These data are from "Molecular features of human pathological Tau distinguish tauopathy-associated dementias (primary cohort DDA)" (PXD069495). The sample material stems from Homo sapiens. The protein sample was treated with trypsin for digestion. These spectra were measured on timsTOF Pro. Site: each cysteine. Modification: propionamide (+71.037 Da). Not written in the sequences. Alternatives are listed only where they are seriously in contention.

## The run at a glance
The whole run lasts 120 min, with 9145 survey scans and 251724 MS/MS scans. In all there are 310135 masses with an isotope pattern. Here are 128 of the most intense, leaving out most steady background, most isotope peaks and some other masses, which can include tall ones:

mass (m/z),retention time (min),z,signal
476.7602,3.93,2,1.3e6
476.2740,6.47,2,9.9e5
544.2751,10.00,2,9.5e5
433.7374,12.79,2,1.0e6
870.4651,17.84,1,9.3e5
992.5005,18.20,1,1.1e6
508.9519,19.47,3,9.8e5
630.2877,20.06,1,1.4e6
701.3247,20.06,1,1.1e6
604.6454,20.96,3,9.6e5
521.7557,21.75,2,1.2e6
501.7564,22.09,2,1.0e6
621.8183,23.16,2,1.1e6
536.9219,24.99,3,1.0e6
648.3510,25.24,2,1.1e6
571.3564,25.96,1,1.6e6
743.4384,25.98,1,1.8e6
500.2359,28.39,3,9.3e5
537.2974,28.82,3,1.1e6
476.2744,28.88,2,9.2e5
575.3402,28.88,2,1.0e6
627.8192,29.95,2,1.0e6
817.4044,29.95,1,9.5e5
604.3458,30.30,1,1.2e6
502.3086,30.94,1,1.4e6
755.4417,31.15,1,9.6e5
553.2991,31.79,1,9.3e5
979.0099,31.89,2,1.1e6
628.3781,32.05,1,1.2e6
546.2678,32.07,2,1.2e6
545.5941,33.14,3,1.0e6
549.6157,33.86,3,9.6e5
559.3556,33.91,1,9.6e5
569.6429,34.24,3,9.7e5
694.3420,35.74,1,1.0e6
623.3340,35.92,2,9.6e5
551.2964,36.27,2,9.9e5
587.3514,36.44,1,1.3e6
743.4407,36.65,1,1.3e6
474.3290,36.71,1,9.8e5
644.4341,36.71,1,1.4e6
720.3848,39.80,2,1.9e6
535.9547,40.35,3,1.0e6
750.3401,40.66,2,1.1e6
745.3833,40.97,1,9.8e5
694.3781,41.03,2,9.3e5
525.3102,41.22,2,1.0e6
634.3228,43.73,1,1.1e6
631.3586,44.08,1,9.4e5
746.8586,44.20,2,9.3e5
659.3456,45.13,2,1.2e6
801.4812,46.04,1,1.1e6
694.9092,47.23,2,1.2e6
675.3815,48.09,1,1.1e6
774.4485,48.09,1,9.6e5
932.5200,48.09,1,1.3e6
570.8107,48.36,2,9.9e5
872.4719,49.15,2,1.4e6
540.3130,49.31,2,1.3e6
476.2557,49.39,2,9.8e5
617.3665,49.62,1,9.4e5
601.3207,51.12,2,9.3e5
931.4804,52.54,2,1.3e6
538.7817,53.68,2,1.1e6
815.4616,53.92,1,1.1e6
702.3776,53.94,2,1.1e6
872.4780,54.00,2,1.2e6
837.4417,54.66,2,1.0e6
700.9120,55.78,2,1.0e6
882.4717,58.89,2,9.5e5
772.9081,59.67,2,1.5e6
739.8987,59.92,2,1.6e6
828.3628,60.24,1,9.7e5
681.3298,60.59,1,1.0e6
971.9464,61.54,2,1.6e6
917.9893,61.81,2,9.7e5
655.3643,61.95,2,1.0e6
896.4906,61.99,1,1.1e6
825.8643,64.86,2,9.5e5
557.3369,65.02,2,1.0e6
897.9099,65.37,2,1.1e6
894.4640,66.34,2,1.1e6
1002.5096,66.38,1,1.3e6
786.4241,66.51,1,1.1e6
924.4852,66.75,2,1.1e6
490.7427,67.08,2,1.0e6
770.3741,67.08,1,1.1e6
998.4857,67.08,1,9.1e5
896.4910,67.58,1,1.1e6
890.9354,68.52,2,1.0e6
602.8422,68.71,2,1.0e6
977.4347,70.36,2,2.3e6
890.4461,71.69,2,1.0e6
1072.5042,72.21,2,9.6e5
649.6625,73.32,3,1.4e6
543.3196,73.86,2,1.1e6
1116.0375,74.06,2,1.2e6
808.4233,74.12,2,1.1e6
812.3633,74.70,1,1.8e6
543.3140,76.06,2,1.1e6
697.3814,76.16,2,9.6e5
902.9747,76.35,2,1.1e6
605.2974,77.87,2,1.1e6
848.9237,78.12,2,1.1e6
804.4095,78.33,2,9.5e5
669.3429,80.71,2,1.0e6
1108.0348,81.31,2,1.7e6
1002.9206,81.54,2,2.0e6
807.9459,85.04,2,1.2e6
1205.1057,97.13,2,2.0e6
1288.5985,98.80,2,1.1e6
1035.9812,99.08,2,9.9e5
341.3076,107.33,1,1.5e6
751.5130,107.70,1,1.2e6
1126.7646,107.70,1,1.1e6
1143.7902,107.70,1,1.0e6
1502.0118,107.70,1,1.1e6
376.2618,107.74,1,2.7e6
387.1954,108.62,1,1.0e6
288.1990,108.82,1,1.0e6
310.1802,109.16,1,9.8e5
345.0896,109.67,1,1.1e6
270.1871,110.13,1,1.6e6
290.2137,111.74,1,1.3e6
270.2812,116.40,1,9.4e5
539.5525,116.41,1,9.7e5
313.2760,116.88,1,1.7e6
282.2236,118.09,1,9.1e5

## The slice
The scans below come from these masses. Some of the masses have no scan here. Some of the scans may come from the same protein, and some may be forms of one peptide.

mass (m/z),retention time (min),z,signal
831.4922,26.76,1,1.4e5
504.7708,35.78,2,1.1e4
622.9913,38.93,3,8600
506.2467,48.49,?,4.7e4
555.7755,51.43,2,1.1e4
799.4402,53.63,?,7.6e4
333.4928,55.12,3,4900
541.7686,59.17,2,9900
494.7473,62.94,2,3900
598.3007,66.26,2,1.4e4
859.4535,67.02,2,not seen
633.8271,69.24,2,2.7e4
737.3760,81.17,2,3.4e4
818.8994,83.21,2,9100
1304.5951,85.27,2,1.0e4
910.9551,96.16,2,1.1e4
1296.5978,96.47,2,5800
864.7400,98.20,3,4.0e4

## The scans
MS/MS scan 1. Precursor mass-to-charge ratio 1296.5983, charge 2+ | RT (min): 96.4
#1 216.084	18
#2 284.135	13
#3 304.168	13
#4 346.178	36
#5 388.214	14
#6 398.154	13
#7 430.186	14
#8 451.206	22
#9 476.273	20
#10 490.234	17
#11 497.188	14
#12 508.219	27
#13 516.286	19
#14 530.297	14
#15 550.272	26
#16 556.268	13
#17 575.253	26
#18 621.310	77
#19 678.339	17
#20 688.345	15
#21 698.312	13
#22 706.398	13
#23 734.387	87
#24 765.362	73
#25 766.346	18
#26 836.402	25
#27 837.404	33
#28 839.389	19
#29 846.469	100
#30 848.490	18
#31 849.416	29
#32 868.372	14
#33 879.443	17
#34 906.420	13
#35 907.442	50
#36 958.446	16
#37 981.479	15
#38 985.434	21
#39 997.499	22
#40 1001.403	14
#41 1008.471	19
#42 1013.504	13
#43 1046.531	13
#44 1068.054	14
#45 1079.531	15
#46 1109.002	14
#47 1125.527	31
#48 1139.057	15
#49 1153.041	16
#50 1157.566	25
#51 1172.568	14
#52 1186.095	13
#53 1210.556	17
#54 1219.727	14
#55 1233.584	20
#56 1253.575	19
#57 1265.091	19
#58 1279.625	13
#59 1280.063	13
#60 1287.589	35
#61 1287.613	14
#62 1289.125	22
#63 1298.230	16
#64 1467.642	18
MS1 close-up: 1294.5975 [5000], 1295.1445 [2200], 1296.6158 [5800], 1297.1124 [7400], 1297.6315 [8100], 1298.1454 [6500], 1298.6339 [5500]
Ion assignments: 476.273 is y4; 1153.041 is y21^2; 451.206 is b3 +LCY; 550.272 is b4 +V; 621.310 is b5 +A; 734.387 is b6 +L; 849.416 is b7 +D; 1125.527 is b9 +FE; 1253.575 is b10 +Q; 706.398 is a6; 1287.613 is precursor-H2O^2; 508.219 is int(CYVA)
First choice: LCYVALDFEQEMATVASSSSLEK 90%

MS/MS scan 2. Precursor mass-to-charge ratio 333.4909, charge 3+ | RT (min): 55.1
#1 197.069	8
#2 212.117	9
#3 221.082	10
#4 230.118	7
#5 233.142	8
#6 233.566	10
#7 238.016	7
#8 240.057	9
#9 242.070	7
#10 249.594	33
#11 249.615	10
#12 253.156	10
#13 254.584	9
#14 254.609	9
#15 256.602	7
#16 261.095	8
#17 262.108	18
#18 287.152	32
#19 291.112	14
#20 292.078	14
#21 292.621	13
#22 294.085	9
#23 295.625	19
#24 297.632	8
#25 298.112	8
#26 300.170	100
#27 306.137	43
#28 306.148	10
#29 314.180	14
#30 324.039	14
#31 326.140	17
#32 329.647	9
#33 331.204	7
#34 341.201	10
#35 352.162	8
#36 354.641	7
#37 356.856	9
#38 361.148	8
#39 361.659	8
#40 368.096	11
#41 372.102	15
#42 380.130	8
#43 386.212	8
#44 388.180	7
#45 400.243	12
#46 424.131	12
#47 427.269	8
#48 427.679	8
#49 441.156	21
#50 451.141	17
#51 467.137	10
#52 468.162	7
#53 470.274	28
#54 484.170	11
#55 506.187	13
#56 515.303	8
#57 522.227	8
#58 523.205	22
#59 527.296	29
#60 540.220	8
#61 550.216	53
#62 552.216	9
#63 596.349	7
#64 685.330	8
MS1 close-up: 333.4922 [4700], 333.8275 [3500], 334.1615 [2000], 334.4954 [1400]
Ion assignments: none
First choice: unknown

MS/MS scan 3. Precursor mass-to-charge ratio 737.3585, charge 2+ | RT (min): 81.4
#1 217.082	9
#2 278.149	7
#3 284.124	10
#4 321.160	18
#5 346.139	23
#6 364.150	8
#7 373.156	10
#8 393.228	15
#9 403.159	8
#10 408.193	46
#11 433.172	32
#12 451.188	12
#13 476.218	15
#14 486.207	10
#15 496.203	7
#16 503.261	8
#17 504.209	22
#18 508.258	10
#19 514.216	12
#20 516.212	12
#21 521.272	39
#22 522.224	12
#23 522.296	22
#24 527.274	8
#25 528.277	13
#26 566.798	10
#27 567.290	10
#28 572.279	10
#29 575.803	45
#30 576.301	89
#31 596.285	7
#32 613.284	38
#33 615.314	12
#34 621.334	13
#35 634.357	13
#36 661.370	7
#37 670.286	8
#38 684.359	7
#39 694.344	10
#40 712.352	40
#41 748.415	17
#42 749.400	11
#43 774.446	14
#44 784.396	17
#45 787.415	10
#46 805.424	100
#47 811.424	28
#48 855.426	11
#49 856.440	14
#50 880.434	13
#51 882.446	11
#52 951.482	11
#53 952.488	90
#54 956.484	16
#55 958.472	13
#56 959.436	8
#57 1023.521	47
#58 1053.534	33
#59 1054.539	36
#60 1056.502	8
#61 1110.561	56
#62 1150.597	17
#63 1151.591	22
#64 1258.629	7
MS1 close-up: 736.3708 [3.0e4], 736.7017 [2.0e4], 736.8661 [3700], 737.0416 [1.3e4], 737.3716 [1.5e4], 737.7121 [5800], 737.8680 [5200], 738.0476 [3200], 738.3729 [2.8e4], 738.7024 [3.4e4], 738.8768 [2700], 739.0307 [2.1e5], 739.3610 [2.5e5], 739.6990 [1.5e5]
Ion assignments: 321.160 is y2 +CK; 408.193 is y3 +S; 521.272 is y4 +L; 634.357 is y5 +I; 748.415 is y6 +N; 805.424 is y7 +G; 952.488 is y8 +F; 1023.521 is y9 +A; 1110.561 is y10 +S; 217.082 is b2 +DT; 364.150 is b3 +F; 451.188 is b4 +S; 522.224 is b5 +A; 503.261 is y4-H2O; 787.415 is y7-H2O; 346.139 is b3-H2O; 433.172 is b4-H2O; 504.209 is b5-H2O
First choice: DTFSAFGNILSCK 99%

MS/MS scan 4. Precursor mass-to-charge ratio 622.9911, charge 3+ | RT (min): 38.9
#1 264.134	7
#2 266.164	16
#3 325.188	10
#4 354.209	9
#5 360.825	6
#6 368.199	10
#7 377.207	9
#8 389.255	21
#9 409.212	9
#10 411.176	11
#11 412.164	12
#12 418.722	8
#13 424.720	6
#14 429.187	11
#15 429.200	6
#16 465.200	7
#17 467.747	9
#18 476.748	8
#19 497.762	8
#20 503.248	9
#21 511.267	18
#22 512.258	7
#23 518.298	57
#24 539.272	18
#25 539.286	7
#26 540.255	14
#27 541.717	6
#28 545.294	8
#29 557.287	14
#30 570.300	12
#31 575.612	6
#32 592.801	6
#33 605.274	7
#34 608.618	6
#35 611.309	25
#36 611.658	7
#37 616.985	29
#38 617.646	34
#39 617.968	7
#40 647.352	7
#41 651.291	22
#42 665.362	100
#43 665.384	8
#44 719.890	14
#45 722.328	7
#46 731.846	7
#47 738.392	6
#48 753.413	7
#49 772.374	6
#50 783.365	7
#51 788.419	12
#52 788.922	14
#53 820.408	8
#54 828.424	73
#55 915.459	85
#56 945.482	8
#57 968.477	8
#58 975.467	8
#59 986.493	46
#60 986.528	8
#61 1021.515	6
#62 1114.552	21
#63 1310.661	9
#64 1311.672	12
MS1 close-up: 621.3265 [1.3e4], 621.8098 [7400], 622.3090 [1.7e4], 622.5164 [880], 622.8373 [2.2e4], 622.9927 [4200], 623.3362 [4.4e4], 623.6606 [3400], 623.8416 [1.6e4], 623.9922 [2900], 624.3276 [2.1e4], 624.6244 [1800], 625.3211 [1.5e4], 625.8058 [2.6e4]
Ion assignments: 389.255 is y3 +TLR; 518.298 is y4 +E; 665.362 is y5 +F; 828.424 is y6 +Y; 915.459 is y7 +S; 986.493 is y8 +A; 1114.552 is y9 +Q; 1310.661 is y11 +PV; 719.890 is y12^2 +K; 788.419 is y13^2 +H; 429.187 is b3 +QYH; 557.287 is b4 +K; 753.413 is b6 +PV; 377.207 is b6^2; 476.748 is b8^2 +QA; 647.352 is y5-H2O; 968.477 is y8-H2O; 411.176 is b3-H2O; 412.164 is b3-NH3; 539.272 is b4-H2O; 540.255 is b4-NH3; 368.199 is b6-H2O^2; 467.747 is b8-H2O^2; 1021.515 is b9-H2O; 511.267 is b9-H2O^2; 592.801 is b10-H2O^2; 264.134 is a2; 616.985 is precursor-H2O^3; 266.164 is int(HK); 325.188 is int(PVQ); 788.922 is y13^2+i; 1311.672 is y11+i
First choice: QYHKPVQASYFETLR 99%

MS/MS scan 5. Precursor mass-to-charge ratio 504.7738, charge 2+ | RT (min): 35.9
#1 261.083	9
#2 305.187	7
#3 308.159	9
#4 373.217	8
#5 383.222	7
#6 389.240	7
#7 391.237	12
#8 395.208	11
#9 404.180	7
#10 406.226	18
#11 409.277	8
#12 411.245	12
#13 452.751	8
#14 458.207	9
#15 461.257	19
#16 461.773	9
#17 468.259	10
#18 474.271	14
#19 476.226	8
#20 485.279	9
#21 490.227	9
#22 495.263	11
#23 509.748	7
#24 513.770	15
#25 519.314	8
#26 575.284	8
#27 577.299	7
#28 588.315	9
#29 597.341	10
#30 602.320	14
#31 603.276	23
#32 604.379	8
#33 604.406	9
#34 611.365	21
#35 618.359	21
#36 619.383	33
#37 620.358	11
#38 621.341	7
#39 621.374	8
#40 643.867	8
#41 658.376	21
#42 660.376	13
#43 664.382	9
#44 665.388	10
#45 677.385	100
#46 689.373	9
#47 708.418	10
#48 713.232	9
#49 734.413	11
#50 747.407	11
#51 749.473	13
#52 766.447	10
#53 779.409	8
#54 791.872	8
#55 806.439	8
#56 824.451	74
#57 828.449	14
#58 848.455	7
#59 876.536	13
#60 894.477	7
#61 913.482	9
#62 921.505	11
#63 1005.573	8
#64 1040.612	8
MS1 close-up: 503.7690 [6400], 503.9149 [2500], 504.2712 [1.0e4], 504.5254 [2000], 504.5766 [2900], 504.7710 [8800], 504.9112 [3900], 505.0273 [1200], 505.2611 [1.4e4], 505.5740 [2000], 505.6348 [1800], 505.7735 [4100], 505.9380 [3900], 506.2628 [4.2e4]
Ion assignments: 305.187 is y3 +SAK; 406.226 is y4 +T; 519.314 is y5 +I; 620.358 is y6 +T; 677.385 is y7 +G; 824.451 is y8 +F; 921.505 is y9 +P; 461.257 is y9^2; 490.227 is b5; 806.439 is y8-H2O
First choice: SPFGTITSAK 99%

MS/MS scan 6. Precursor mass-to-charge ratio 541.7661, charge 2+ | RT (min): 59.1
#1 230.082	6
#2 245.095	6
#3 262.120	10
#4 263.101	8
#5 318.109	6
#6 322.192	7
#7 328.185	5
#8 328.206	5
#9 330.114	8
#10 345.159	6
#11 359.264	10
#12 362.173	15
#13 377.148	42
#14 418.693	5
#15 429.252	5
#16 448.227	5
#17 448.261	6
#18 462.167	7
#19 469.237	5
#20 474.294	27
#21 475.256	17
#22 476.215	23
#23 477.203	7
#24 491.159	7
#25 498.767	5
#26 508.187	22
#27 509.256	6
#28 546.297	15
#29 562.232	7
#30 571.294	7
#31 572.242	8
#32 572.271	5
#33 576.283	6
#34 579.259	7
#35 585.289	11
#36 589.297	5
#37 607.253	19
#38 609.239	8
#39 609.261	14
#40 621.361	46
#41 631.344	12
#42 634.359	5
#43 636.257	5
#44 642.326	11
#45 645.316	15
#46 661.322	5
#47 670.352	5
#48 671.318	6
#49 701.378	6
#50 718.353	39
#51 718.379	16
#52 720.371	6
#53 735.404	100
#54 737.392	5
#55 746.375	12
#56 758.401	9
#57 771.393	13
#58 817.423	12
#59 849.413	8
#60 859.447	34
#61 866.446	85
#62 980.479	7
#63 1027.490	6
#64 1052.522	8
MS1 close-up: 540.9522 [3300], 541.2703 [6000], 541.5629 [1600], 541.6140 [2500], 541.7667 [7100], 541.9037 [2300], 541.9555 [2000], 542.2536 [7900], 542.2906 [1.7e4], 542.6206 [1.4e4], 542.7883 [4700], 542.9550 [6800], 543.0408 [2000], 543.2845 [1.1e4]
Ion assignments: 359.264 is y3 +VIK; 474.294 is y4 +D; 621.361 is y5 +F; 735.404 is y6 +N; 866.446 is y7 +M; 462.167 is b4; 609.239 is b5 +F; 718.379 is y6-NH3; 849.413 is y7-NH3; 330.114 is b3-H2O; 328.185 is int(DVI); 362.173 is int(FDV); 377.148 is int(NFD); 475.256 is int(FDVI); 476.215 is int(NFDV); 508.187 is int(MNFD)
First choice: DTMNFDVIK 99%

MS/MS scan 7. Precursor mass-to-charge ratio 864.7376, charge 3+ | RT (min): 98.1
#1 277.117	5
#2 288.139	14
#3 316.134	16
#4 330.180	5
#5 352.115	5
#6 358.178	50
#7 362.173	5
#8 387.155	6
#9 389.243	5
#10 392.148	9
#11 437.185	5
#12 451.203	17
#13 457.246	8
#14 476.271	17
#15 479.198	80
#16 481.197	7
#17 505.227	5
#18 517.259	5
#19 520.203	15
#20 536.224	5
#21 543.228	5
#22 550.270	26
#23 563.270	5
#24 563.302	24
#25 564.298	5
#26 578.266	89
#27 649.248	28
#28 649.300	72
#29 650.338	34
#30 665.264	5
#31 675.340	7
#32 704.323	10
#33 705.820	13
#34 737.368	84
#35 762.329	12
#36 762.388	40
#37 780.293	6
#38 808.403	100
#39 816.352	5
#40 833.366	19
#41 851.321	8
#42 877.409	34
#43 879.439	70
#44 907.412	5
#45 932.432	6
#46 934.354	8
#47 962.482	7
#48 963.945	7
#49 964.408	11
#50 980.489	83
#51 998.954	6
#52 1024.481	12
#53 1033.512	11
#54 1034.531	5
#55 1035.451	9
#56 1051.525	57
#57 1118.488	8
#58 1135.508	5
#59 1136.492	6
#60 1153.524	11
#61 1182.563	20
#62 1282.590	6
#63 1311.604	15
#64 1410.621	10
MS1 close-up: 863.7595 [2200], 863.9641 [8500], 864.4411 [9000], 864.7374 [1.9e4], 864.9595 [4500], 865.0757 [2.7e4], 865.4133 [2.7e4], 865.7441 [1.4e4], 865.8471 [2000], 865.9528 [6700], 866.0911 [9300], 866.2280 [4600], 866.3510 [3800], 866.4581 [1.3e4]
Same neutral mass as scan 1, at another charge, but 2 min later. Shared peaks include scan 1's b3, b4 and y4.
Ion assignments: 389.243 is y3 +LEK; 476.271 is y4 +S; 563.302 is y5 +S; 650.338 is y6 +S; 737.368 is y7 +S; 808.403 is y8 +A; 288.139 is b2 +LC; 451.203 is b3 +Y; 550.270 is b4 +V; 392.148 is int(DFE); 437.185 is int(CYV); 505.227 is int(LDFE); 520.203 is int(DFEQ)
First choice: LCYVALDFEQEMATVASSSSLEK 90%

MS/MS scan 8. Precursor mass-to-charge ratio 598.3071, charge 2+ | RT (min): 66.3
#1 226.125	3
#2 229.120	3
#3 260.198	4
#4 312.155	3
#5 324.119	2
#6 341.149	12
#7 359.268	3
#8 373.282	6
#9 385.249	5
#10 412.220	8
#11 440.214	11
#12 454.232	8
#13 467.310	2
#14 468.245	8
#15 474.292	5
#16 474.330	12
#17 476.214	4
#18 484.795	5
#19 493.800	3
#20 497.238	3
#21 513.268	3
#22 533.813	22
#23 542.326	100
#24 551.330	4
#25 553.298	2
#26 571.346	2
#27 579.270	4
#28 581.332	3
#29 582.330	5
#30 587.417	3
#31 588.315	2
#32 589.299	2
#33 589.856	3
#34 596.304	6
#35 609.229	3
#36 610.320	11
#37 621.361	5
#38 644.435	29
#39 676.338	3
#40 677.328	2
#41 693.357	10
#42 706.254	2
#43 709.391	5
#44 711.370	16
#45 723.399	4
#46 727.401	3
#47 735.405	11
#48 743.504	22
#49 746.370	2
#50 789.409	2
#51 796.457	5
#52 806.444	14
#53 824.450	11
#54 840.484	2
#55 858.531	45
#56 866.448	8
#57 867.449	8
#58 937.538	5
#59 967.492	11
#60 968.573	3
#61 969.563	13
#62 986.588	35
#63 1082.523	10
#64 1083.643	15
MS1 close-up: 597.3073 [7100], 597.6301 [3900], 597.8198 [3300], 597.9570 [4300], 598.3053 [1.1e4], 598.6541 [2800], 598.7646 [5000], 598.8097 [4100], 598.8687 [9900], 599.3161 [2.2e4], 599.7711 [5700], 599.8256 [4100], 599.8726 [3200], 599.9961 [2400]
Compared with scan 6, the neutral mass is about 113.08 Da heavier. Shared peaks include that scan's y3, y4, y5, y6 and y7.
Ion assignments: 260.198 is y2 +IK; 359.268 is y3 +V; 474.292 is y4 +D; 621.361 is y5 +F; 735.405 is y6 +N; 866.448 is y7 +M; 967.492 is y8 +T; 1082.523 is y9 +D; 229.120 is b2 +LD; 312.155 is b3-H2O; 589.299 is precursor-H2O^2; 867.449 is y7+i
First choice: LDTMNFDVIK 90%

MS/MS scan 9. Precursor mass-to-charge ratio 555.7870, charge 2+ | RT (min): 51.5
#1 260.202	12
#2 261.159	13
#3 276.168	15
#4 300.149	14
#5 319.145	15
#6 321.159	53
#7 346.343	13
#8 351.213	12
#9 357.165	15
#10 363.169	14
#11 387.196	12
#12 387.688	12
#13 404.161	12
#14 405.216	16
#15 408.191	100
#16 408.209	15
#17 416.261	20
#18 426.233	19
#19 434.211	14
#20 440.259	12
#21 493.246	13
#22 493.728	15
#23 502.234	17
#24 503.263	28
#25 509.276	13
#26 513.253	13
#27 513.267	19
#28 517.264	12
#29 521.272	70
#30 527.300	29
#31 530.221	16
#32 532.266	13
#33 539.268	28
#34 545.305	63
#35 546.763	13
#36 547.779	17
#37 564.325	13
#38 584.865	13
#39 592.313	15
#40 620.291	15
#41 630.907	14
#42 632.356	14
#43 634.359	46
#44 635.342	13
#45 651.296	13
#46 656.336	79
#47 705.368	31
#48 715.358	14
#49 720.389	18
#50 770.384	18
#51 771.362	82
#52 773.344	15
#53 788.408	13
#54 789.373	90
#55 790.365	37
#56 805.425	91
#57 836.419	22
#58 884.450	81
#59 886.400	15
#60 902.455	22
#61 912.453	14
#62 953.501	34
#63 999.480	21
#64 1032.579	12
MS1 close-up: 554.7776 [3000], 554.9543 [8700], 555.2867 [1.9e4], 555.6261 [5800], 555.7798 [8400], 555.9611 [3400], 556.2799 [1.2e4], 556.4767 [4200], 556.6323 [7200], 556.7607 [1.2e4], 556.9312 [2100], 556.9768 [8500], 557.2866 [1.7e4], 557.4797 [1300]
Relative to scan 3, the neutral mass is about 363.14 Da lighter. Recurring here: that scan's y2, y3, y4, y5 and y7.
Ion assignments: 321.159 is y2 +CK; 408.191 is y3 +S; 521.272 is y4 +L; 634.359 is y5 +I; 805.425 is y7 +GN; 363.169 is b4; 503.263 is y4-H2O
First choice: SAFGNILSCK 99%

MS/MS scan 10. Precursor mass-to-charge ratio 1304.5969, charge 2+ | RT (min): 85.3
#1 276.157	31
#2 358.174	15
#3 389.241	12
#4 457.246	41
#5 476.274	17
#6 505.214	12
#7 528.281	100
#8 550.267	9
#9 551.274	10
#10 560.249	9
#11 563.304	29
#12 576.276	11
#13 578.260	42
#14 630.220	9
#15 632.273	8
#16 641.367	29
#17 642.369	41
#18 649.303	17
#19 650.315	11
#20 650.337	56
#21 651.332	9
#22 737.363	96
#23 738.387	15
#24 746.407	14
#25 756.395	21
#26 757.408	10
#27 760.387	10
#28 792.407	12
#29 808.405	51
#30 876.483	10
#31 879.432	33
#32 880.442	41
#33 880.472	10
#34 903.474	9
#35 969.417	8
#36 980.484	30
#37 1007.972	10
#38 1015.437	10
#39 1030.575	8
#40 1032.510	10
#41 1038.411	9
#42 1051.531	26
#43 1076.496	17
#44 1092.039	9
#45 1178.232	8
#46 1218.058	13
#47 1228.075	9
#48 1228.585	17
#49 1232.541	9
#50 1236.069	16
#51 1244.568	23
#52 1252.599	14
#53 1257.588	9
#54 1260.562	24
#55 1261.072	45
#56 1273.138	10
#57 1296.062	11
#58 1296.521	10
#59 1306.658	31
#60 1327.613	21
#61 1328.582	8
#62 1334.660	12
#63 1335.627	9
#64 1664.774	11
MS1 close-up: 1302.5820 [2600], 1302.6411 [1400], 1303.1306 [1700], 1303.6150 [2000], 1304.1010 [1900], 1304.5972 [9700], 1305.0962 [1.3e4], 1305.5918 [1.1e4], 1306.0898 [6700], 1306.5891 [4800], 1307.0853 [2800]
Against scan 7, the neutral mass is about 15.99 Da heavier. Recurring here: that scan's b4, y3, y4, y5, y6, y7 and y8.
Ion assignments: 276.157 is y2 +EK; 389.241 is y3 +L; 476.274 is y4 +S; 563.304 is y5 +S; 650.337 is y6 +S; 737.363 is y7 +S; 808.405 is y8 +A; 550.267 is b4
First choice: LCYVALDFEQEM[+15.9949]ATVASSSSLEK 90%

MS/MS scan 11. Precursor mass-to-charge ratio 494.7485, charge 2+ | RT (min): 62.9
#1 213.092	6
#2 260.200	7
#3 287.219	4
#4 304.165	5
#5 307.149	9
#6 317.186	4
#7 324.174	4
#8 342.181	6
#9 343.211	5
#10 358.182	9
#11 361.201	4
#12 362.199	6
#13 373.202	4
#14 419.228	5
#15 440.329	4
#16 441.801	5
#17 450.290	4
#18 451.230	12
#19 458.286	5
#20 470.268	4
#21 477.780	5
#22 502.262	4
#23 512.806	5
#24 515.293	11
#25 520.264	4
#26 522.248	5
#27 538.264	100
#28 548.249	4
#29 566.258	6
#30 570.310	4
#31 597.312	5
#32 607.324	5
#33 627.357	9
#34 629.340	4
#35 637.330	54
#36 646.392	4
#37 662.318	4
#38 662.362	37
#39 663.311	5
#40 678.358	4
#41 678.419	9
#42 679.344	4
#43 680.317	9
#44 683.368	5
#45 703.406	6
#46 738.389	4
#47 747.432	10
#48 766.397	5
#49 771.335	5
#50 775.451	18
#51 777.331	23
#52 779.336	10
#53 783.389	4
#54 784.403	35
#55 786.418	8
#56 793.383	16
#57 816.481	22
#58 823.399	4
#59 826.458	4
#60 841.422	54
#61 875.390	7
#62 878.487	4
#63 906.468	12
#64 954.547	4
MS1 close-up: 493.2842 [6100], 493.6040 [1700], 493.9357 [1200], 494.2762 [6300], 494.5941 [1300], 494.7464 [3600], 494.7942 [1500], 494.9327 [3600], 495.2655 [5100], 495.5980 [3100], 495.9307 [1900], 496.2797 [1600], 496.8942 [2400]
Ion assignments: 304.165 is y2 +ER; 637.330 is y5 +VSF; 784.403 is y6 +F; 841.422 is y7 +G; 451.230 is b4; 538.264 is b5 +S; 766.397 is y6-H2O; 823.399 is y7-H2O; 520.264 is b5-H2O; 324.174 is a3
First choice: FGFVSFER 99%

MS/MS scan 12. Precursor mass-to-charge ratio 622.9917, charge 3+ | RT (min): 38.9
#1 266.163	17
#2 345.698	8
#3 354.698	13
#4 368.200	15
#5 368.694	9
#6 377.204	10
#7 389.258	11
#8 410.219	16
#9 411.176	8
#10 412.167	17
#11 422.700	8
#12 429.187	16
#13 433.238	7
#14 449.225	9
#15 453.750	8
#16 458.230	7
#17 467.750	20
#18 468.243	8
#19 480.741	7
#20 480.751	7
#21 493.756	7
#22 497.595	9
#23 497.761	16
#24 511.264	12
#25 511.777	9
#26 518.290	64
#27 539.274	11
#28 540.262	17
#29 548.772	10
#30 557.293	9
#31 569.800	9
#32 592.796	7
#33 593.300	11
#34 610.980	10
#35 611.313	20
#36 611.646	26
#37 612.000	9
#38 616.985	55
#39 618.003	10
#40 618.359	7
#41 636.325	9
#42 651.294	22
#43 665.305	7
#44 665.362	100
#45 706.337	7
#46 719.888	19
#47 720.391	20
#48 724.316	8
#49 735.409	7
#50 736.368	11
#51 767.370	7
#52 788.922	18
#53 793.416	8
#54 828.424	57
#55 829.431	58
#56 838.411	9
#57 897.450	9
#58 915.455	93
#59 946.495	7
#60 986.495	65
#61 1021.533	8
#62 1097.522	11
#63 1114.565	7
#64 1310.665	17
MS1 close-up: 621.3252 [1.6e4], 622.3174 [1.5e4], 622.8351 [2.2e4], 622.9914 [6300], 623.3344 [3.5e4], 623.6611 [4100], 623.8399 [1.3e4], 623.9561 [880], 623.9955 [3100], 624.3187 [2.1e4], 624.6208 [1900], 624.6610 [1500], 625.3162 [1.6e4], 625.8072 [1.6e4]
The same precursor as scan 4 and at about the same time. Recurring here: that scan's y4, y5, y6, y7, y8, y9, y11 and y12^2.
Ion assignments: 389.258 is y3 +TLR; 518.290 is y4 +E; 665.362 is y5 +F; 828.424 is y6 +Y; 915.455 is y7 +S; 458.230 is y7^2; 986.495 is y8 +A; 493.756 is y8^2; 1114.565 is y9 +Q; 1310.665 is y11 +PV; 719.888 is y12^2 +K; 429.187 is b3 +QYH; 557.293 is b4 +K; 377.204 is b6^2 +PV; 897.450 is y7-H2O; 449.225 is y7-H2O^2; 1097.522 is y9-NH3; 548.772 is y9-H2O^2; 411.176 is b3-H2O; 412.167 is b3-NH3; 539.274 is b4-H2O; 540.262 is b4-NH3; 636.325 is b5-H2O; 736.368 is b6-NH3; 368.200 is b6-H2O^2; 368.694 is b6-NH3^2; 467.750 is b8-H2O^2; 468.243 is b8-NH3^2; 1021.533 is b9-H2O; 511.264 is b9-H2O^2; 592.796 is b10-H2O^2; 838.411 is b14-NH3^2; 616.985 is precursor-H2O^3; 266.163 is int(HK); 720.391 is y12^2+i; 829.431 is y6+i
First choice: QYHKPVQASYFETLR 99%

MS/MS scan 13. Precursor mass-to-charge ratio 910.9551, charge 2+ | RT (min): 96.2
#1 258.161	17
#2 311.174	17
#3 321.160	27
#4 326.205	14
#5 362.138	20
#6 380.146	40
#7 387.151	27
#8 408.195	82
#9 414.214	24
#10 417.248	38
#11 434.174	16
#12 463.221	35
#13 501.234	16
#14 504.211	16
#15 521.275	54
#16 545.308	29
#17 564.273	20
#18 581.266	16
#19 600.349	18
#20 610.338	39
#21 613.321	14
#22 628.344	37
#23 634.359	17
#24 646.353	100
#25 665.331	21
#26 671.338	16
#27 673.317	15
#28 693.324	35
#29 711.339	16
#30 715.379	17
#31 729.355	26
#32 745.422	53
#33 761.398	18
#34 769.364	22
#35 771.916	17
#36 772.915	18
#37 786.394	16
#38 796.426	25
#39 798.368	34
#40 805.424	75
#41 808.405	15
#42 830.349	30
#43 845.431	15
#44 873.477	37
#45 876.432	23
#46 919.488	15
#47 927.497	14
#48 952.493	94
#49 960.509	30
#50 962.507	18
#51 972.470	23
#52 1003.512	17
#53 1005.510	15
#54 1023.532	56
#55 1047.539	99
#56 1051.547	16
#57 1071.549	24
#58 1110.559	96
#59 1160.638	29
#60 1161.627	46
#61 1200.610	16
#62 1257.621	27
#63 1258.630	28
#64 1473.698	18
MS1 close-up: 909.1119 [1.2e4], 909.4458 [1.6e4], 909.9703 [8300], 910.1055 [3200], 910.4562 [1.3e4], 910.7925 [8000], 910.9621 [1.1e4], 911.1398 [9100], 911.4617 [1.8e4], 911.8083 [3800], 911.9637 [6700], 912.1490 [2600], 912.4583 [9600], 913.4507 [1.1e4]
Against scan 3, this peptide measures about 347.19 Da heavier. Shared peaks include that scan's y2, y3, y4, y5, y7, y8, y9 and y10. Moved by the same mass: scan 3's b2 to 564.273 (b5 here), b3 to 711.339 (b6 here), b4 to 798.368 (b7 here).
Ion assignments: 321.160 is y2 +CK; 408.195 is y3 +S; 521.275 is y4 +L; 634.359 is y5 +I; 805.424 is y7 +GN; 952.493 is y8 +F; 1023.532 is y9 +A; 1110.559 is y10 +S; 1257.621 is y11 +F; 1473.698 is y13 +DT; 463.221 is b4; 564.273 is b5 +T; 711.339 is b6 +F; 798.368 is b7 +S; 1005.510 is y9-H2O; 671.338 is y12-NH3^2; 693.324 is b6-H2O; 380.146 is int(YDT); 1258.630 is y11+i
First choice: ALYDTFSAFGNILSCK 99%

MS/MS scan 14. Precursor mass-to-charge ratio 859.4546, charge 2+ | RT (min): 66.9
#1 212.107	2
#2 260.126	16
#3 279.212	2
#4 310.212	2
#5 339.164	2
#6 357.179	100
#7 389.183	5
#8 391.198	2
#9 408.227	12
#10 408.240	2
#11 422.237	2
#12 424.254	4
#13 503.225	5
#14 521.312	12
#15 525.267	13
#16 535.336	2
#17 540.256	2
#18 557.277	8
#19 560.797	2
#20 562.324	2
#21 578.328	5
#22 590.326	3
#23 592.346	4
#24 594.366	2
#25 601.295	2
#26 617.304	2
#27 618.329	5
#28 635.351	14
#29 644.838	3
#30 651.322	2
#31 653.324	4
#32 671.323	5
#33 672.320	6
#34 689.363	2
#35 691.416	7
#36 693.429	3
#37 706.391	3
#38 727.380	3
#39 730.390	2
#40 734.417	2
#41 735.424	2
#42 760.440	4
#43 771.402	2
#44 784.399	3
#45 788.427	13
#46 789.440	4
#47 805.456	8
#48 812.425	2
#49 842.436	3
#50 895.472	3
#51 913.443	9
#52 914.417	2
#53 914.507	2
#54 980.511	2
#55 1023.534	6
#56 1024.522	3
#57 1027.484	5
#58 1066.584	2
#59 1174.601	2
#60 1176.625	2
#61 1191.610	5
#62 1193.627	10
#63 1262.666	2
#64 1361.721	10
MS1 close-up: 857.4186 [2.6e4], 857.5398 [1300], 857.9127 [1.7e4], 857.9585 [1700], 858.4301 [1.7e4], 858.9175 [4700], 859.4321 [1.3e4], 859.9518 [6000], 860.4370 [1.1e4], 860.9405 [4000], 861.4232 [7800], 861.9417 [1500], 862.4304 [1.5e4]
Ion assignments: 260.126 is y3 +PSG; 357.179 is y4 +P; 525.267 is y6 +PA; 653.324 is y7 +Q; 913.443 is y9 +PY; 1027.484 is y10 +N; 578.328 is b6; 691.416 is b7 +I; 805.456 is b8 +N; 1193.627 is b11 +PYQ; 1361.721 is b13 +PA; 339.164 is y4-H2O; 788.427 is b8-NH3; 310.212 is int(PVI); 389.183 is int(PYQ); 408.227 is int(VPNP); 424.254 is int(NPVI); 503.225 is int(NPYQ); 521.312 is int(PNPVI); 635.351 is int(PNPVIN)
First choice: AVPNPVINPYQPAPPSG 90%

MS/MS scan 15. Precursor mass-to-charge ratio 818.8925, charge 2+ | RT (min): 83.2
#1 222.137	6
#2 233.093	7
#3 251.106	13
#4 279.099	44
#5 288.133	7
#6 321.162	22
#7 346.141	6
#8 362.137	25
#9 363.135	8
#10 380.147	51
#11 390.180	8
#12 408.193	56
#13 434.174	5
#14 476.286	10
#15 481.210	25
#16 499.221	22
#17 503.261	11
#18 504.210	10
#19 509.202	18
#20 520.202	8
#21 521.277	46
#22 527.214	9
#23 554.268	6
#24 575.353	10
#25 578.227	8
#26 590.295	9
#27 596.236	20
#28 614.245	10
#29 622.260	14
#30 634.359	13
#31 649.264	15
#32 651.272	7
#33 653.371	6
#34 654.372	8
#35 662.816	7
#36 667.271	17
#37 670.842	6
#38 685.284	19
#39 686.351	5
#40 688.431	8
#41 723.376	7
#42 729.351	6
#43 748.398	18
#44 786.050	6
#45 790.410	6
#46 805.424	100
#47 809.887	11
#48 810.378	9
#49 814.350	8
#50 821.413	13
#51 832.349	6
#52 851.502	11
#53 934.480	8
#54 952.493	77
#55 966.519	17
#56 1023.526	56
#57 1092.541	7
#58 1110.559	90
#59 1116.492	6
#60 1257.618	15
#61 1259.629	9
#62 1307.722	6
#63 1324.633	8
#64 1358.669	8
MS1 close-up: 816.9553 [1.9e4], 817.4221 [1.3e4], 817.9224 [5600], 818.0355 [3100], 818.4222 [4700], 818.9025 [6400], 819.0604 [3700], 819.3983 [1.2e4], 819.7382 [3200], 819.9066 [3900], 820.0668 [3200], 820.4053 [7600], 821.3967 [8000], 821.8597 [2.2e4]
Compared with scan 3, this peptide measures about 163.07 Da heavier. Recurring here: that scan's y3, y4, y5, y6, y7, y8, y9 and y10. Shifted by that mass: that scan's b2 to 380.147 (b3 here), b3 to 527.214 (b4 here), b4 to 614.245 (b5 here), b5 to 685.284 (b6 here).
Ion assignments: 321.162 is y2 +CK; 408.193 is y3 +S; 521.277 is y4 +L; 634.359 is y5 +I; 748.398 is y6 +N; 805.424 is y7 +G; 952.493 is y8 +F; 1023.526 is y9 +A; 1110.559 is y10 +S; 1257.618 is y11 +F; 1358.669 is y12 +T; 279.099 is b2 +YD; 380.147 is b3 +T; 527.214 is b4 +F; 614.245 is b5 +S; 685.284 is b6 +A; 832.349 is b7 +F; 1116.492 is b10 +GNI; 390.180 is y3-H2O; 503.261 is y4-H2O; 934.480 is y8-H2O; 1092.541 is y10-H2O; 670.842 is y12-H2O^2; 362.137 is b3-H2O; 509.202 is b4-H2O; 596.236 is b5-H2O; 667.271 is b6-H2O; 814.350 is b7-H2O; 251.106 is a2; 499.221 is a4; 809.887 is precursor-H2O^2; 810.378 is precursor-NH3^2
First choice: YDTFSAFGNILSCK 99%

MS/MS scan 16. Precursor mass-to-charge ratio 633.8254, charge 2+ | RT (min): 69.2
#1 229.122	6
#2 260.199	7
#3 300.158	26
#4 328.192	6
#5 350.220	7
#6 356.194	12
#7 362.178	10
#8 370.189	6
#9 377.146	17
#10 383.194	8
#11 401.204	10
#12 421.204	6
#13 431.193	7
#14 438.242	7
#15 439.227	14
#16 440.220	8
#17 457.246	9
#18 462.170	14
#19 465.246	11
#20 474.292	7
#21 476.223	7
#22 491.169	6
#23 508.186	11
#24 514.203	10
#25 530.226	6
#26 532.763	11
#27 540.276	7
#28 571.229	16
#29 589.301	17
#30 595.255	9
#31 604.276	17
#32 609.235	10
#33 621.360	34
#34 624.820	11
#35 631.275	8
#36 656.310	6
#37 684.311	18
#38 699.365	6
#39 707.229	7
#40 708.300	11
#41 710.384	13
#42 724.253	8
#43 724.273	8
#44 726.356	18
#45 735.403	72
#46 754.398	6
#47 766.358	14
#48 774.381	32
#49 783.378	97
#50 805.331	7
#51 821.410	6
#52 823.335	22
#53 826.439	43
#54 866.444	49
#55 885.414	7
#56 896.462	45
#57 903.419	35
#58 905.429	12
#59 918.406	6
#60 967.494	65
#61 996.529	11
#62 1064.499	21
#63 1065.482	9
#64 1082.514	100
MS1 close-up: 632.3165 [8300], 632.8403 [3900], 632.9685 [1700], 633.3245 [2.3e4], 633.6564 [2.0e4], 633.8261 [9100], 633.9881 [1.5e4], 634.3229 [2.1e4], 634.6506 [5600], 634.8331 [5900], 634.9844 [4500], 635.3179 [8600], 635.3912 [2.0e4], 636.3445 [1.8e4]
Compared with scan 8, this peptide measures about 71.04 Da heavier. The peaks in common include scan 8's y2, y4, y5, y6, y7, y8 and y9. Shifted by that mass: that scan's b2 to 300.158 (b3 here).
Ion assignments: 260.199 is y2 +IK; 474.292 is y4 +DV; 621.360 is y5 +F; 735.403 is y6 +N; 866.444 is y7 +M; 967.494 is y8 +T; 1082.514 is y9 +D; 300.158 is b3 +ALD; 401.204 is b4 +T; 1064.499 is y9-H2O; 1065.482 is y9-NH3; 532.763 is y9-H2O^2; 589.301 is y10-H2O^2; 383.194 is b4-H2O; 624.820 is precursor-H2O^2; 377.146 is int(NFD); 508.186 is int(MNFD)
First choice: ALDTMNFDVIK 99%

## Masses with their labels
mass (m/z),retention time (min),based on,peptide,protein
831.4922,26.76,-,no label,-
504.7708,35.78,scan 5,SPFGTITSAK,PABPC1 (or a close relative)
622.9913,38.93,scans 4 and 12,QYHKPVQASYFETLR,NUDT3
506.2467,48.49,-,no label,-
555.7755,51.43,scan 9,SAFGNILSCK,PABPC1 (or a close relative)
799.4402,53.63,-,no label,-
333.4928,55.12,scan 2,no label,-
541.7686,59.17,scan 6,DTMNFDVIK,PABPC1 (or a close relative)
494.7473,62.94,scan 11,FGFVSFER,PABPC1 (or a close relative)
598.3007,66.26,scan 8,LDTMNFDVIK,PABPC1 (or a close relative)
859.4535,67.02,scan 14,AVPNPVINPYQPAPPSG,PABPC1
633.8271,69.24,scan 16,ALDTMNFDVIK,PABPC1 (or a close relative)
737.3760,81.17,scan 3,DTFSAFGNILSCK,PABPC1 (or a close relative)
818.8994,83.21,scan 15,YDTFSAFGNILSCK,PABPC1 (or a close relative)
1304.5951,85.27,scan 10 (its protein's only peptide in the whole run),LCYVALDFEQEM[+15.9949]ATVASSSSLEK,POTEF (rests on one peptide)
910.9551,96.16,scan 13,ALYDTFSAFGNILSCK,PABPC1 (or a close relative)
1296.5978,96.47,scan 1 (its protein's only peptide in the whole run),LCYVALDFEQEMATVASSSSLEK,POTEF (rests on one peptide)
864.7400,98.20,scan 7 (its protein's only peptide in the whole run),LCYVALDFEQEMATVASSSSLEK,POTEF (rests on one peptide)

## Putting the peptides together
- Scans 3, 5, 6, 8, 9, 11, 13, 14, 15 and 16: 10 peptides of Polyadenylate-binding protein 1 (PABPC1, P11940). These scans cover residues 68-78, 114-129, 233-240, 315-324 and 391-407 of its 636 residues. 9 of the peptides could also come from a close relative.